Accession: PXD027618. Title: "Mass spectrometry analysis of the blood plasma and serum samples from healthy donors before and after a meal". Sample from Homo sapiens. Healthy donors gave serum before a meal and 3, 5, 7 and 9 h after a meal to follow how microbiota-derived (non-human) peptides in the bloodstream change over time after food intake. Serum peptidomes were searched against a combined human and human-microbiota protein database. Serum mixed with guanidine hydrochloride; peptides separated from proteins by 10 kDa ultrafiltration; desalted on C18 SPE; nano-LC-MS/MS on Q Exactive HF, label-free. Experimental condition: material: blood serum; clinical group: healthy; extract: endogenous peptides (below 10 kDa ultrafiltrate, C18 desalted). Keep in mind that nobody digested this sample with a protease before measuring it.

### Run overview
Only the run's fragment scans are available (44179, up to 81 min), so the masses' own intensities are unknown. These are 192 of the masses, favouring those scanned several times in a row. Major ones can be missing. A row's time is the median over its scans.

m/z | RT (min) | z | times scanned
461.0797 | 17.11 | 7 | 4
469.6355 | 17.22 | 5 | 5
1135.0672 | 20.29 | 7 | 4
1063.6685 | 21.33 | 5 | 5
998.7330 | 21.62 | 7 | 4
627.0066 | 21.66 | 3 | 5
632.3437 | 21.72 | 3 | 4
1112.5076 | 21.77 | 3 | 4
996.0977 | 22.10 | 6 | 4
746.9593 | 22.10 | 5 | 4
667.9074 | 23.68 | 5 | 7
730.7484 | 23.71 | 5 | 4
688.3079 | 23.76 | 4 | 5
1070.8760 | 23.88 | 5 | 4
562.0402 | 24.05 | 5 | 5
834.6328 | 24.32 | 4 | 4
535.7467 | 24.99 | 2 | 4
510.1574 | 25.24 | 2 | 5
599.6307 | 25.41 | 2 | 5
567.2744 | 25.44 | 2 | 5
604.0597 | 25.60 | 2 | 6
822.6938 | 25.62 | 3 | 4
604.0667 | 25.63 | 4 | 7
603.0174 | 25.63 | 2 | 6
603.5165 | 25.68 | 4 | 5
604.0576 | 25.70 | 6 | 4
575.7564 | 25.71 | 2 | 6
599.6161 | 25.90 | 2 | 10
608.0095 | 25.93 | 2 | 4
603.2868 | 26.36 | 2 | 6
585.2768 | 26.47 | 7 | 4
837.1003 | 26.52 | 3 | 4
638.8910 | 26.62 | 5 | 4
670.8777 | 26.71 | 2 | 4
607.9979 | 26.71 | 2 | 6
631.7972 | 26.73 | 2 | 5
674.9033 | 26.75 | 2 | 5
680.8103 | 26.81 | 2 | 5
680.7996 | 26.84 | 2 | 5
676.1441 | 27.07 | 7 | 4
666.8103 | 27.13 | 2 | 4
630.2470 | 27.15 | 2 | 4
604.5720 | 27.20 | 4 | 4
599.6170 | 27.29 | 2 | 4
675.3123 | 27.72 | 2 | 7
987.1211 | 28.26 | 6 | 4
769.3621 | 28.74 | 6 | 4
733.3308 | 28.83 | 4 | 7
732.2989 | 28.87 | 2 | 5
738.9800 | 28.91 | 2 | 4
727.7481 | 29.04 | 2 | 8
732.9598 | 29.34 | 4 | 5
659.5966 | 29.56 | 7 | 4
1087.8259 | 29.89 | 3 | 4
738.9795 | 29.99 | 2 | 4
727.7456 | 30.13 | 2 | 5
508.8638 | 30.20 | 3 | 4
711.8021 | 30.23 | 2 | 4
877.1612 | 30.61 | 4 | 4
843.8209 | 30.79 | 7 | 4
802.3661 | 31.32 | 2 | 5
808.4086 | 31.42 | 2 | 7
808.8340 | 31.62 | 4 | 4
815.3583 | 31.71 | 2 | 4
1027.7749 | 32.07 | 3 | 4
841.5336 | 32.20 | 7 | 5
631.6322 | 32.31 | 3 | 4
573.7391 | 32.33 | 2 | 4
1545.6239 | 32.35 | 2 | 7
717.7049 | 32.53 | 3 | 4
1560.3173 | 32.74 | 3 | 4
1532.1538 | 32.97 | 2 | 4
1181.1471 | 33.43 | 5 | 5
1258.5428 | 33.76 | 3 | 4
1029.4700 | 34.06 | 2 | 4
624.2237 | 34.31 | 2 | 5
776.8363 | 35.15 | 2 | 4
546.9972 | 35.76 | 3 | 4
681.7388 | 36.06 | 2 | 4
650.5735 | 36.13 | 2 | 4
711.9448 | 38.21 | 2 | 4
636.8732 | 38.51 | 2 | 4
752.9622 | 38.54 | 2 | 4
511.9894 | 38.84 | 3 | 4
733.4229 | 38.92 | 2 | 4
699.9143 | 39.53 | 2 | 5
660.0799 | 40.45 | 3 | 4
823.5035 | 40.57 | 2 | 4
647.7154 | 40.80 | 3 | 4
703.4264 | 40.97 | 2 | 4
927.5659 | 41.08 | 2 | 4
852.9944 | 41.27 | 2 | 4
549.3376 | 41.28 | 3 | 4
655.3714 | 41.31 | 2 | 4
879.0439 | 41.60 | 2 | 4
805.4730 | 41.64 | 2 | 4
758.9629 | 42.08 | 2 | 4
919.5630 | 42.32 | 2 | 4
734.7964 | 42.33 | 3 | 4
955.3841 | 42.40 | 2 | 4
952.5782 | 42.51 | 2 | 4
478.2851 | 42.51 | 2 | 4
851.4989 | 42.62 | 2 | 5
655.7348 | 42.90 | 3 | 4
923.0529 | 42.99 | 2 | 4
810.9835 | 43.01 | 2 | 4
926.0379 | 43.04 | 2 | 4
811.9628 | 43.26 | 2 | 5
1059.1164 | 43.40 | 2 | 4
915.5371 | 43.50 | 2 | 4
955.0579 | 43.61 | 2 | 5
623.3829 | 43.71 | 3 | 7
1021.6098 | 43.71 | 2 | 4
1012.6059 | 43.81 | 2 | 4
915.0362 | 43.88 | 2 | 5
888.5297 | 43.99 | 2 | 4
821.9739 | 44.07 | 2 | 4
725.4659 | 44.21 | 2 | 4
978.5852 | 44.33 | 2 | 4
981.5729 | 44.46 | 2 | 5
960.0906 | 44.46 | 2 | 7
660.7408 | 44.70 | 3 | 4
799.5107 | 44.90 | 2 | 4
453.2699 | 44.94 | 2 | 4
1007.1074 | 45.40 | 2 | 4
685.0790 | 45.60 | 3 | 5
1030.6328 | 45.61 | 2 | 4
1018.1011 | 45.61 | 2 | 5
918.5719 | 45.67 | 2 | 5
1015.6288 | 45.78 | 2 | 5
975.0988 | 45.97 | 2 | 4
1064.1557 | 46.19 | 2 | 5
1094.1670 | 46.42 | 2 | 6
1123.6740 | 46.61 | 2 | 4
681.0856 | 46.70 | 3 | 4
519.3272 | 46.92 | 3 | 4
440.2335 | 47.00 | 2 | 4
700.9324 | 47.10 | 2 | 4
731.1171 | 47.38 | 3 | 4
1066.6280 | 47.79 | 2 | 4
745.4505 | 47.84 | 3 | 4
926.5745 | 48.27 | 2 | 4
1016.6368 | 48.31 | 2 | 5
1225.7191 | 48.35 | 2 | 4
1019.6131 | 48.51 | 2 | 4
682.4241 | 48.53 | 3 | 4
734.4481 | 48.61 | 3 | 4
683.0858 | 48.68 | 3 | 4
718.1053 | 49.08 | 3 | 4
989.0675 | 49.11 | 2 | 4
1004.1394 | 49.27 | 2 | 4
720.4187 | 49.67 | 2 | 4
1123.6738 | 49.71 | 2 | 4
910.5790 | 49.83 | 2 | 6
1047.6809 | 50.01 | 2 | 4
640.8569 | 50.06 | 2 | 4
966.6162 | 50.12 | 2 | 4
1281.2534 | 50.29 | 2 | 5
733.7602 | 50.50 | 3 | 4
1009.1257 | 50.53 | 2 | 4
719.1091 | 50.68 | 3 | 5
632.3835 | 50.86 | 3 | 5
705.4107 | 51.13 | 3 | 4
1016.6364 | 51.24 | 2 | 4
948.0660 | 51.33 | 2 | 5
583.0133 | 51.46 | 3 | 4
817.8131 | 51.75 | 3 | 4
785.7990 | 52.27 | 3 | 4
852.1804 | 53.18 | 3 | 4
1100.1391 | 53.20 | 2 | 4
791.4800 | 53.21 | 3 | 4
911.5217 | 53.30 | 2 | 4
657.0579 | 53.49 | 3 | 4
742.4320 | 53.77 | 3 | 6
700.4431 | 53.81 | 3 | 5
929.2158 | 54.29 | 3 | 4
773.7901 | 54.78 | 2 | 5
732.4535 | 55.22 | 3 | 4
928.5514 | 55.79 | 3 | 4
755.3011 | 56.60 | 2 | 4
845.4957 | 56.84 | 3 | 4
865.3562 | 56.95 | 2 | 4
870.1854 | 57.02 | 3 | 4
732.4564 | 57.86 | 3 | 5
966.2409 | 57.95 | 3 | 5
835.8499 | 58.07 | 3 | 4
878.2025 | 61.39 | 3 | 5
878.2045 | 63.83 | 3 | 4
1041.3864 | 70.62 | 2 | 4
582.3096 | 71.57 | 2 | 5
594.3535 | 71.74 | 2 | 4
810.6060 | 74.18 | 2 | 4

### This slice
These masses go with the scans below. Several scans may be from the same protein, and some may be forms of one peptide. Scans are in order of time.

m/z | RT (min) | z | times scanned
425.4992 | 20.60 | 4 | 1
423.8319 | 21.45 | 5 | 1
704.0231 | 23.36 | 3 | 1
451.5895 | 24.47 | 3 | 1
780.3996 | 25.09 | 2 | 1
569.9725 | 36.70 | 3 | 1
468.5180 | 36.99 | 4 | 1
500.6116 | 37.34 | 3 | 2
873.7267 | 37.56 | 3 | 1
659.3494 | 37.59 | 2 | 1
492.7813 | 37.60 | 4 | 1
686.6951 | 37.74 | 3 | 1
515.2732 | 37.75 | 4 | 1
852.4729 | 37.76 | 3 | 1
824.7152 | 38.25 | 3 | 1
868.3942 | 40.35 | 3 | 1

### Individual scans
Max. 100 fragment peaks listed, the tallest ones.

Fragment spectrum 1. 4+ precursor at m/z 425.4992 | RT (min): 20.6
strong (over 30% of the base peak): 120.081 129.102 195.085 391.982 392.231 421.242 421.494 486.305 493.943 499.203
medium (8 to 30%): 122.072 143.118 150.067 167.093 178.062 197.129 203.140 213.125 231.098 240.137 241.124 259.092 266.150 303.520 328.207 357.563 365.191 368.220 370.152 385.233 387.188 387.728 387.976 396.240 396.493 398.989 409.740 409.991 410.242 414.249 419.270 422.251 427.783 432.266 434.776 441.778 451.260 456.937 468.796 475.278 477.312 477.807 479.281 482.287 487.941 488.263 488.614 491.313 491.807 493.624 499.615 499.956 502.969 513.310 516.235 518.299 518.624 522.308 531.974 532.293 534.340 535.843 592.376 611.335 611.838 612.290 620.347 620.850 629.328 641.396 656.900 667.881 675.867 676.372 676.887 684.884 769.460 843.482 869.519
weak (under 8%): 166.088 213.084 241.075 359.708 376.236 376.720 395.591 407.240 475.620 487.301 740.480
Peptide matches:
1) KEEELVKVREKQLA, very high, 99%
Matched peaks:
y2: 203.140
b2-H2O: 240.137
y9+++: 357.563
b3: 387.188
internal-REK: 414.249
prec-NH3++++: 421.242
prec-NH3++++ iso1: 421.494
y7++: 422.251
b11+++: 456.937
y8++: 486.305
b4-NH3: 499.203
b12+++: 499.615
b4: 516.235
y9++: 535.843
y10++: 592.376
b10-H2O++: 611.838
b5-NH3: 612.290
b10++: 620.850
y11++: 656.900
b11-NH3++: 676.372
b11++: 684.884

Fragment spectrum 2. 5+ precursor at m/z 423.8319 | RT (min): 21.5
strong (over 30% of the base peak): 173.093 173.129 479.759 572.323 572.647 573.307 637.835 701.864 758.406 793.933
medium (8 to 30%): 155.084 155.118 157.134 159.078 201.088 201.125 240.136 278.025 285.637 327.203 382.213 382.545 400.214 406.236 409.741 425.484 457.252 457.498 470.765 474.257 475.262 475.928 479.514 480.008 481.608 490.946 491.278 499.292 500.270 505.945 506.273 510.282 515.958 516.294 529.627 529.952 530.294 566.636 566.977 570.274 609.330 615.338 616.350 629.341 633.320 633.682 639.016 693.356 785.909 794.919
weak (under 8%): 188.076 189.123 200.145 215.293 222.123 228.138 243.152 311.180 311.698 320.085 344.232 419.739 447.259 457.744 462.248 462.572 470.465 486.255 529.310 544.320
Peptide matches:
1) TVAEKALQEYRKKHREE, very high, 99%
Matched peaks:
a2: 173.129
b2: 201.125
y4++: 285.637
y8+++: 382.545
y11+++: 505.945
b13+++: 515.958
b13+++ iso1: 516.294
b5: 529.310
y12+++: 529.627
y4: 570.274
y13+++: 572.323
y8++: 573.307
y14+++: 615.338
y9++: 637.835
y15+++: 639.016
y10-NH3++: 693.356
y10++: 701.864
y11++: 758.406
y12++: 793.933

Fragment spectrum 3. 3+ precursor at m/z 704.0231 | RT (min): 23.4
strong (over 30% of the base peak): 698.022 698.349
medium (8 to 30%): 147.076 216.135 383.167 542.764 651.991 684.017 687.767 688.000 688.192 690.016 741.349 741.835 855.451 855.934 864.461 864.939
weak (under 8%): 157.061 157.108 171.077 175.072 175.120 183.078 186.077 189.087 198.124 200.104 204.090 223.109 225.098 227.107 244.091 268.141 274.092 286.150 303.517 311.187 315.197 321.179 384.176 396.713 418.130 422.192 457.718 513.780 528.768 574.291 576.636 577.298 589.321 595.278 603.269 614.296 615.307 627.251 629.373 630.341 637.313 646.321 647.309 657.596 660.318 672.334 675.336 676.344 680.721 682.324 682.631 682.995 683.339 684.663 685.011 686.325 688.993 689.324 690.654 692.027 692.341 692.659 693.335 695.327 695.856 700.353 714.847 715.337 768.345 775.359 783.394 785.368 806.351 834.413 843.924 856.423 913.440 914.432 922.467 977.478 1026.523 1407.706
Peptide matches:
1) (-17.03)-QRDPVGRYEPAGGDANRLR, high, 90%
Matched peaks:
y1-H2O: 157.108
y1: 175.120
b2: 268.141
y5++: 315.197
b3: 383.167
b7++: 396.713
y10++: 513.780
b9++: 542.764
y16+++: 576.636
y5: 629.373
b12-H2O++: 646.321
prec-H2O+++: 698.022
prec-NH3+++: 698.349
b14++: 741.349
b15-NH3++: 768.345
y16-H2O++: 855.451
y16-NH3++: 855.934
y16++: 864.461
y17-NH3++: 913.440
y10: 1026.523

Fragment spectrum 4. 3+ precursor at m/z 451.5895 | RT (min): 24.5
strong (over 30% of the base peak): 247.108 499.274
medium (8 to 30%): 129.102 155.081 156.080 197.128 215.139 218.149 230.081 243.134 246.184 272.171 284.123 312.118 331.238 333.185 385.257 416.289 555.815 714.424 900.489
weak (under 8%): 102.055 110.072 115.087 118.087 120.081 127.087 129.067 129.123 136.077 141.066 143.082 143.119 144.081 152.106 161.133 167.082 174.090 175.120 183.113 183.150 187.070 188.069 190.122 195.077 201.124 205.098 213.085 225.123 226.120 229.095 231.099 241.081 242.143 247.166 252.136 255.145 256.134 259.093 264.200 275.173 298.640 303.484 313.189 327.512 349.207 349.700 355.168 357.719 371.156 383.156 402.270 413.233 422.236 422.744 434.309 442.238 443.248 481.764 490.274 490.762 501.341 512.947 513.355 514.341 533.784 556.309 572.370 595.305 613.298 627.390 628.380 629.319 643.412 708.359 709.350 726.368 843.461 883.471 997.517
Peptide matches:
1) ELLPGESNKIPR, very high, 99%
Matched peaks:
a1: 102.055
internal-PG-CO: 127.087
internal-PG: 155.081
y1: 175.120
internal-GE: 187.070
a2: 215.139
b2-H2O: 225.123
b2: 243.134
y2-NH3: 255.145
y2: 272.171
internal-PGE: 284.123
y9+++: 333.185
y6-NH3++: 349.207
y6++: 357.719
internal-PGES: 371.156
y3: 385.257
y7-H2O++: 413.233
y7++: 422.236
y8-NH3++: 442.238
y9-H2O++: 490.274
y9-NH3++: 490.762
y9++: 499.274
y4: 513.355
y10++: 555.815
y5: 627.390
b7-H2O: 708.359
y6: 714.424
b7: 726.368
y7: 843.461
y8-NH3: 883.471
y8: 900.489

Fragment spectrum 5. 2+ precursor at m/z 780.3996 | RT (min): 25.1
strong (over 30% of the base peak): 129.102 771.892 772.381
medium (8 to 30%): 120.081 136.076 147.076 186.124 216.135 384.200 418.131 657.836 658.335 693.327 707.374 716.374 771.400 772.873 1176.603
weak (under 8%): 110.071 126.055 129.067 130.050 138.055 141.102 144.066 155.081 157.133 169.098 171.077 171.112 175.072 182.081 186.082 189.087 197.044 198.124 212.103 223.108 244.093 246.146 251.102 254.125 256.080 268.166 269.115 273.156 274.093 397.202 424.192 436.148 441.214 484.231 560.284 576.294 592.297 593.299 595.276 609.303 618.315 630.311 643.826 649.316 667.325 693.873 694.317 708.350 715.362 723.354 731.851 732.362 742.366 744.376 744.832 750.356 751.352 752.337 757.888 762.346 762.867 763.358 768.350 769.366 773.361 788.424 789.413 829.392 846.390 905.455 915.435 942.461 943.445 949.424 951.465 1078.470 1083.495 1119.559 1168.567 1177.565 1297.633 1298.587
Peptide matches:
1) (+42.01)-ANRGPAYGLSREVQ, very high, 99%
Matched peaks:
y1-H2O: 129.067
y1-NH3: 130.050
Imm-Y: 136.076
y1: 147.076
y2: 246.146
b3: 384.200
b4-NH3: 424.192
b4: 441.214
y10++: 560.284
b11++: 593.299
b6: 609.303
y5: 618.315
b12-NH3++: 649.316
b12++: 657.836
y12-NH3++: 658.335
b13++: 707.374
y13-NH3++: 715.362
a7: 744.376
prec-H2O++: 771.400
prec-NH3++: 771.892
b7: 772.381
y7: 788.424
b8: 829.392
b9: 942.461
y10: 1119.559
b11-NH3: 1168.567
y11: 1176.603
b12-NH3: 1297.633

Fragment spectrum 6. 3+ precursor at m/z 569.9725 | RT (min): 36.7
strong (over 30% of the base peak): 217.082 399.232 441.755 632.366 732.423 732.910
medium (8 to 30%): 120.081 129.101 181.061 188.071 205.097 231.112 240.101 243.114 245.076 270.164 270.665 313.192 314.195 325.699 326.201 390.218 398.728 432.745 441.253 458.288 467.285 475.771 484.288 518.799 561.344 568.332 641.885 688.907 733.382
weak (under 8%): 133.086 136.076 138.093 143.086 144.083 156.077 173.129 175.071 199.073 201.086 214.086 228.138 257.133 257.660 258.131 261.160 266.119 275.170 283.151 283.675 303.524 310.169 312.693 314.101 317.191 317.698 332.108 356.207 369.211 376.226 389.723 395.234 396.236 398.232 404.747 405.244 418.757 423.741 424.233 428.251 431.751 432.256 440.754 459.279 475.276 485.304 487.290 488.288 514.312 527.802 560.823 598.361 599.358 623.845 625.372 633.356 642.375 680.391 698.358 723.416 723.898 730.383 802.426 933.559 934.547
Peptide matches:
1) DESLQVAERLTRKY, high, 90%
Matched peaks:
Imm-Y: 136.076
a2: 217.082
b2: 245.076
b3-H2O: 314.101
b3: 332.108
internal-ERL: 399.232
y6++: 418.757
internal-SLQV: 428.251
y8++: 518.799
y9++: 568.332
y10-NH3++: 623.845
y10++: 632.366
y11-NH3++: 680.391
y11++: 688.907
y12-H2O++: 723.416
y12-NH3++: 723.898
y12++: 732.423

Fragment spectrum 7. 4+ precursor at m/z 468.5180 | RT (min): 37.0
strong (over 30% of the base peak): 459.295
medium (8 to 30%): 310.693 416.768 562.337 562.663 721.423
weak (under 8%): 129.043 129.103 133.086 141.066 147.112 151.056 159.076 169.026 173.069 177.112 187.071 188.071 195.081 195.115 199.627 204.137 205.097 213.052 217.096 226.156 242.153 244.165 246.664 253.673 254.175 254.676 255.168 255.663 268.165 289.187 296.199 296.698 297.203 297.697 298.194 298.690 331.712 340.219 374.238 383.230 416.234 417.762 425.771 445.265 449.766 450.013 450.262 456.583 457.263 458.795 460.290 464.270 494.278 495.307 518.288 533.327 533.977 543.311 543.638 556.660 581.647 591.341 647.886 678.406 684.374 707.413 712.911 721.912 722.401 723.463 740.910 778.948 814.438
Peptide matches:
1) GESNKIPRLRTDLFPK, high, 90%
Matched peaks:
y1-H2O: 129.103
y1: 147.112
a2: 159.076
b2: 187.071
y2-H2O: 226.156
y2: 244.165
b12+++: 456.583
prec-NH3++++: 464.270
b13+++: 494.278
y12+++: 495.307
y13+++: 533.327
b14+++: 543.311
y14+++: 562.337
y11++: 678.406
b12++: 684.374
b13++: 740.910
b14++: 814.438

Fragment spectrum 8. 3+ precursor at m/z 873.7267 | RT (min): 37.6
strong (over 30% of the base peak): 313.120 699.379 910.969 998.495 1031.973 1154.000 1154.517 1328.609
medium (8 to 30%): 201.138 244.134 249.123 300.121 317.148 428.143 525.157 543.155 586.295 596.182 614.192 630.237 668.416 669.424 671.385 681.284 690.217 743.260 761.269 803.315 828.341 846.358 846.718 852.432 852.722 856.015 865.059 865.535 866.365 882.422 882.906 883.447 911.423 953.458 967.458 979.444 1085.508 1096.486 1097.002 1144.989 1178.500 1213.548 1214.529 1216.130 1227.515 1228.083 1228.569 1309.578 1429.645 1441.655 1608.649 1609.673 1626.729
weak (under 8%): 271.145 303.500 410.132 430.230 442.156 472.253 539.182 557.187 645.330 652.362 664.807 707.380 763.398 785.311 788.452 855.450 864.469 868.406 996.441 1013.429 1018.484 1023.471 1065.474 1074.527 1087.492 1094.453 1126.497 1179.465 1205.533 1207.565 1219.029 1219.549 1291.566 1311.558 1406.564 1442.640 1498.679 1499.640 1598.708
Peptide matches:
1) SLDRNLPSDSQDLGQHGLEEDFM(+15.99), very high, 99%
Matched peaks:
y2-CH4SO: 249.123
internal-PSD: 300.121
y2: 313.120
y3-H2O: 410.132
y3: 428.143
b4: 472.253
y4-H2O: 539.182
y4: 557.187
b5: 586.295
internal-PSDSQD: 630.237
b12++: 664.807
a6: 671.385
b6: 699.379
b16++: 882.422
b8: 883.447
b18++: 967.458
b9: 998.495
b19-NH3++: 1023.471
b19++: 1031.973
y19-H2O++: 1065.474
b10: 1085.508
b20-H2O++: 1087.492
y10: 1178.500
b22-NH3++: 1219.029
y11: 1291.566
b12-NH3: 1311.558
b12: 1328.609
y12: 1406.564

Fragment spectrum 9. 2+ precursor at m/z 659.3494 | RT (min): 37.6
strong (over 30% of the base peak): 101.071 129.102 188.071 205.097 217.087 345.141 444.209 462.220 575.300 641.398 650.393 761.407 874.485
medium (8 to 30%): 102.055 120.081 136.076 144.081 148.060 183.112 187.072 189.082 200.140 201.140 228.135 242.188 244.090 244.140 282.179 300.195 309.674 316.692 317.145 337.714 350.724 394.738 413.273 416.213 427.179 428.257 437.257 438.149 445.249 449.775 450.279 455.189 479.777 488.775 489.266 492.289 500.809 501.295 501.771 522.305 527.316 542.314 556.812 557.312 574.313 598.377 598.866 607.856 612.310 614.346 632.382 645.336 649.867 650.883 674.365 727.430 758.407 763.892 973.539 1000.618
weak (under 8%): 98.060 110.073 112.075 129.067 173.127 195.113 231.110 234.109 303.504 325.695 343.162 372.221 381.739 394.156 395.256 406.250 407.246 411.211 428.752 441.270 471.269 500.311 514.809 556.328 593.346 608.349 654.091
Peptide matches:
1) TDQVLSVLKGEE, very high, 99%
Matched peaks:
Imm-Q: 101.071
Imm-E: 102.055
y1: 148.060
a3: 317.145
internal-DQV: 343.162
b3: 345.141
internal-LSVL: 413.273
a4: 416.213
b4-NH3: 427.179
b4: 444.209
y4: 462.220
y10-H2O++: 542.314
y5: 575.300
y6: 674.365
y7: 761.407
y8: 874.485
y9: 973.539

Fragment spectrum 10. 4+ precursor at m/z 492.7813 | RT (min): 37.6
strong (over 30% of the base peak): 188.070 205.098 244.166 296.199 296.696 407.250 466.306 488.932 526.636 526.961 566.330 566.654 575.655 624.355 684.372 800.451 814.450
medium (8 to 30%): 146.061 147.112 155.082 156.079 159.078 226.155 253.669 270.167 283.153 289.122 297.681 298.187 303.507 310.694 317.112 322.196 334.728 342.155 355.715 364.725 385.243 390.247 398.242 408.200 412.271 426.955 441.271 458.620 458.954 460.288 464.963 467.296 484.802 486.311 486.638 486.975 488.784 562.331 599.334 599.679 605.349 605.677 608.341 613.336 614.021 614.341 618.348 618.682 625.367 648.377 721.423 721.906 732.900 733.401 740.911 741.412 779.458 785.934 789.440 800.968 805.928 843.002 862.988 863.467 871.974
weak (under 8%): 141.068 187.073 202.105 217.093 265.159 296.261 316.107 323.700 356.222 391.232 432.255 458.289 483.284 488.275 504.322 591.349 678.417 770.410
Relative to scan 7, this peptide measures about 97.05 Da heavier. Recurring here: scan 7's y1, y2, y11++ and y14+++. Moved by the same mass, divided by the ion's charge: that scan's b12++ to 732.900 (b13++ here), b12+++ to 488.932 (b13+++ here), b13++ to 789.440 (b14++ here), b13+++ to 526.636 (b14+++ here), b14+++ to 575.655 (b15+++ here).
Peptide matches:
1) PGESNKIPRLRTDLFPK, very high, 99%
Matched peaks:
y1: 147.112
b2: 155.082
y2-H2O: 226.155
y2: 244.166
y3: 391.232
y4-H2O: 486.311
prec-H2O++++: 488.275
b13+++: 488.932
y4: 504.322
b14+++: 526.636
y14+++: 562.331
b15+++: 575.655
y15+++: 605.349
y15+++ iso1: 605.677
y16+++: 624.355
y11++: 678.417
b13++: 732.900
b13++ iso1: 733.401
b14++: 789.440
y14++: 843.002
b15++: 862.988

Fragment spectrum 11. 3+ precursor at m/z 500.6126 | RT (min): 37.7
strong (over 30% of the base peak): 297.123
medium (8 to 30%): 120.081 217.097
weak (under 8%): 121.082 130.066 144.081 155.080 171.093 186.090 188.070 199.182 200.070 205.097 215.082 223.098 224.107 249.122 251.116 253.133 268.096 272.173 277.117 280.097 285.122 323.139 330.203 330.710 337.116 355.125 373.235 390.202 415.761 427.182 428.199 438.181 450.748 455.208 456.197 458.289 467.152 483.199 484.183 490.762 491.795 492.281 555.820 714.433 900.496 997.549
Relative to scan 4, this peptide measures about 147.07 Da heavier. The peaks in common include that scan's y2, y6, y8 and y10++. Moved by the same mass: that scan's b2 to 390.202 (b3 here).
Peptide matches:
1) FELLPGESNKIPR, high, 90%
Matched peaks:
Imm-F: 120.081
Imm-F iso1: 121.082
a2: 249.122
y2: 272.173
b2: 277.117
b3: 390.202
y8++: 450.748
y9-NH3++: 490.762
y10++: 555.820
y6: 714.433
y8: 900.496
y9: 997.549

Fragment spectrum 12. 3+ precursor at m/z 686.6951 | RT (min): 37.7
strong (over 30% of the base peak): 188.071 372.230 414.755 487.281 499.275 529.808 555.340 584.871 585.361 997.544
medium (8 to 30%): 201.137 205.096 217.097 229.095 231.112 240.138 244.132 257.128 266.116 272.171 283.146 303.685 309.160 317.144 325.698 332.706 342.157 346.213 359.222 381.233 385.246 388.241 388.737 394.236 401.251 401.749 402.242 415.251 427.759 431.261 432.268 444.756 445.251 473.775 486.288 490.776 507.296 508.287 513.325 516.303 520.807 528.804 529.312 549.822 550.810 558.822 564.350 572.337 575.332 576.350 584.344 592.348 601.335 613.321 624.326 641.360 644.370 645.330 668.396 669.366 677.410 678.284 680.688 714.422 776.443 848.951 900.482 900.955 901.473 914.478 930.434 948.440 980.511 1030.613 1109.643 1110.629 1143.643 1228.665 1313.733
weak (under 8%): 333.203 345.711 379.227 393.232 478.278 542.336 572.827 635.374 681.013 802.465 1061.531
Against scan 11, the neutral mass is about 558.25 Da heavier. Shared peaks include that scan's y2, y6, y8 and y9. Moved by the same mass: that scan's b3 to 948.440 (b8 here).
Peptide matches:
1) EKGPM(+15.99)FELLPGESNKIPR, high, 90%
Matched peaks:
b2-H2O: 240.138
y2: 272.171
y9++: 499.275
prec-H2O+++: 680.688
prec-NH3+++: 681.013
y6: 714.422
y8: 900.482
y16++: 900.955
b8-H2O: 930.434
b8: 948.440
y9-NH3: 980.511
y9: 997.544
b9: 1061.531
y10: 1110.629

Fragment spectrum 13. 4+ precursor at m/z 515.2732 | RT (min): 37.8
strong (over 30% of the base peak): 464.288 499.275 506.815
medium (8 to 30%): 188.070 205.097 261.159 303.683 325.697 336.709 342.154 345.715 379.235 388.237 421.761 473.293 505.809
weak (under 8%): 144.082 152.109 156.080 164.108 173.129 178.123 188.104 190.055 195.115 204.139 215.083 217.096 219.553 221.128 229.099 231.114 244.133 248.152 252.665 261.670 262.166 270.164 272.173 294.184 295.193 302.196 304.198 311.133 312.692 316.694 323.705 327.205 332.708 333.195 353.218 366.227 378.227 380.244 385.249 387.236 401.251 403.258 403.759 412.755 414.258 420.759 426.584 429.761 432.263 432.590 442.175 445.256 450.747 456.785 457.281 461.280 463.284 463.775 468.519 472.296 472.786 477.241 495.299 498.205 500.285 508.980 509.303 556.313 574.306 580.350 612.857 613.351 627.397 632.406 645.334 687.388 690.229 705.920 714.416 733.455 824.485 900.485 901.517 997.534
The same neutral mass as scan 12, in a different charge state and at about the same time. Shared peaks include scan 12's y2, y6, y8, y9 and y9++.
Peptide matches:
1) EKGPM(+15.99)FELLPGESNKIPR, high, 90%
Matched peaks:
y2: 272.173
y3: 385.249
y8++: 450.747
y9++: 499.275
y5: 627.397
y6: 714.416
y8: 900.485
y9: 997.534

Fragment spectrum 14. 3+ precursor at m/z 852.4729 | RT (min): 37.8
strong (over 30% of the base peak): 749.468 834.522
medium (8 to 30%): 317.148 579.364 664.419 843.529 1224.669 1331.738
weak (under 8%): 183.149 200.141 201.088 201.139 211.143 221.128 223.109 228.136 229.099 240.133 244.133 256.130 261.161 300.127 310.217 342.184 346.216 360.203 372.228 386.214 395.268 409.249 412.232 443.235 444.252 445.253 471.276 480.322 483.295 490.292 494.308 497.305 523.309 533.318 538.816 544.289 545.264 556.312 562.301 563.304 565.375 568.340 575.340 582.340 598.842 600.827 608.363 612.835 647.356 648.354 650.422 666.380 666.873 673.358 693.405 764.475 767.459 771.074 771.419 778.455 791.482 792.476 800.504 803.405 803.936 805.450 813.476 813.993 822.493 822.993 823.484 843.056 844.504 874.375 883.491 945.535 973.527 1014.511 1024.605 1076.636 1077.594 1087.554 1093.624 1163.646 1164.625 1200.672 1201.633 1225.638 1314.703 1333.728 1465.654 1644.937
Peptide matches:
1) AEEKSKPIPIMPASPQKGHAVNLL, high, 90%
Matched peaks:
b2: 201.088
y9++: 490.292
y10++: 538.816
b5: 545.264
y11++: 582.340
b11++: 612.835
y6: 666.380
b6: 673.358
b8: 883.491
y10: 1076.636
b10: 1093.624
y11: 1163.646
b11: 1224.669
y13-NH3: 1314.703
y13: 1331.738

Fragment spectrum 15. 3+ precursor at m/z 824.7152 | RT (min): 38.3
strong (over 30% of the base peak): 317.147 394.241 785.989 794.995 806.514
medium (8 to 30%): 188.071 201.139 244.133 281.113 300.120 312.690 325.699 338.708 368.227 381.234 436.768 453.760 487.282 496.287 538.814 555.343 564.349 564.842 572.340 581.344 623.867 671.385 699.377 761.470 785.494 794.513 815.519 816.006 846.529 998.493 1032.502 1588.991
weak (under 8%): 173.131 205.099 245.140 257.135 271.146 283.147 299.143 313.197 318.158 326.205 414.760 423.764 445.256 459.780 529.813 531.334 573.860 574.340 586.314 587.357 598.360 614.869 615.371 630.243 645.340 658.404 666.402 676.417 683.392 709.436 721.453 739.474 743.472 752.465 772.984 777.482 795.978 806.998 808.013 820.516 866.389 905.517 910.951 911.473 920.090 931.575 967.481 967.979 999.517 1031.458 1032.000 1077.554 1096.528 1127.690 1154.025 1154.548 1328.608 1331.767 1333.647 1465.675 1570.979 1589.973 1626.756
Compared with scan 8, this peptide measures about 147.03 Da lighter. Shared peaks include scan 8's b6, b9 and b12. Shifted by that mass: that scan's y3 to 281.113 (y2 here), y10 to 1031.458 (y9 here).
Peptide matches:
1) SLDRNLPSDSQDLGQHGLEEDF, high, 90%
Matched peaks:
a2: 173.131
y2: 281.113
a6: 671.385
b6: 699.377
b18++: 967.481
b18++ iso1: 967.979
b9: 998.493
y9: 1031.458
b19++: 1032.000
b19++ iso1: 1032.502
b20++: 1096.528
b21++: 1154.025
b12: 1328.608
b15: 1626.756

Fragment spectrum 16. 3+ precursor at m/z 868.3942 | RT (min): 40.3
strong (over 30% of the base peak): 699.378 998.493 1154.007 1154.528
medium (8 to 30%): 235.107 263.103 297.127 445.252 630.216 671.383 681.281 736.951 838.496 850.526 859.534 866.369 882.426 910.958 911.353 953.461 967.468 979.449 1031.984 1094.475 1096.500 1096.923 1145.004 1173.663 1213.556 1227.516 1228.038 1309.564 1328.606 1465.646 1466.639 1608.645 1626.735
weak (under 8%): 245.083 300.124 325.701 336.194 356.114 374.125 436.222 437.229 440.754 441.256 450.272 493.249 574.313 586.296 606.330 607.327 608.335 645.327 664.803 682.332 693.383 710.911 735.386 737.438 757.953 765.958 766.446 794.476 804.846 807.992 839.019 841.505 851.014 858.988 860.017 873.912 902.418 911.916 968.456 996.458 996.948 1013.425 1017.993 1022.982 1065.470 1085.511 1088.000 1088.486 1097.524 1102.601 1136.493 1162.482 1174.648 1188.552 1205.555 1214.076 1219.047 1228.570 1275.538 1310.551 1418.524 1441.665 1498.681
Against scan 8, this peptide measures about 16.00 Da lighter. The peaks in common include scan 8's b6, b9, b10, b12, b12++, b16++, b18++ and b19++. Shifted by that mass: scan 8's y2 to 297.127, y10 to 1162.482.
Peptide matches:
1) SLDRNLPSDSQDLGQHGLEEDFM, very high, 99%
Matched peaks:
y2: 297.127
b5: 586.296
b12++: 664.803
a6: 671.383
b6: 699.378
b16-NH3++: 873.912
b16++: 882.426
b17-NH3++: 902.418
b18++: 967.468
b9: 998.493
b19-H2O++: 1022.982
b19++: 1031.984
b10: 1085.511
b20-NH3++: 1088.000
b20++: 1096.500
b21-H2O++: 1145.004
b21++: 1154.007
y10: 1162.482
b22-NH3++: 1219.047
b12: 1328.606
b13: 1441.665

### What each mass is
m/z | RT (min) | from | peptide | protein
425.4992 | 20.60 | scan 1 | KEEELVKVREKQLA | MYH9
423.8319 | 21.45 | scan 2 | TVAEKALQEYRKKHREE | CLU
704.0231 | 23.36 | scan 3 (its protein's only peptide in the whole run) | (-17.03)-QRDPVGRYEPAGGDANRLR | LTBP2 (rests on one peptide)
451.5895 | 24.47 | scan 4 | ELLPGESNKIPR | SRGN
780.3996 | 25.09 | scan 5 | (+42.01)-ANRGPAYGLSREVQ | TAGLN2
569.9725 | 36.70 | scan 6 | DESLQVAERLTRKY | CLU
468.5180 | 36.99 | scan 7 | GESNKIPRLRTDLFPK | SRGN
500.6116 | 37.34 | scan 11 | FELLPGESNKIPR | SRGN
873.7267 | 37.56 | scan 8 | SLDRNLPSDSQDLGQHGLEEDFM(+15.99) | SRGN
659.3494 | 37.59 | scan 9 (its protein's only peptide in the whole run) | TDQVLSVLKGEE | APOC2 (rests on one peptide)
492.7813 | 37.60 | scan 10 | PGESNKIPRLRTDLFPK | SRGN
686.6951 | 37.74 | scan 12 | EKGPM(+15.99)FELLPGESNKIPR | SRGN
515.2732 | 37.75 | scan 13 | EKGPM(+15.99)FELLPGESNKIPR | SRGN
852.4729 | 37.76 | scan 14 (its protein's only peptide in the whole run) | AEEKSKPIPIMPASPQKGHAVNLL | DNM1L (rests on one peptide)
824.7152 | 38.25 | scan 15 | SLDRNLPSDSQDLGQHGLEEDF | SRGN
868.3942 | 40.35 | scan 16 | SLDRNLPSDSQDLGQHGLEEDFM | SRGN

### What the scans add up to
- Scans 2 and 6: 2 peptides of Clusterin (CLU, P10909). These scans cover residues 328-341 and 433-449 of its 449 residues.
- Scans 4, 7, 8, 10, 11, 12, 13, 15 and 16: 7 peptides of Serglycin (SRGN, P10124). These scans cover residues 52-77 and 135-157 of its 158 residues.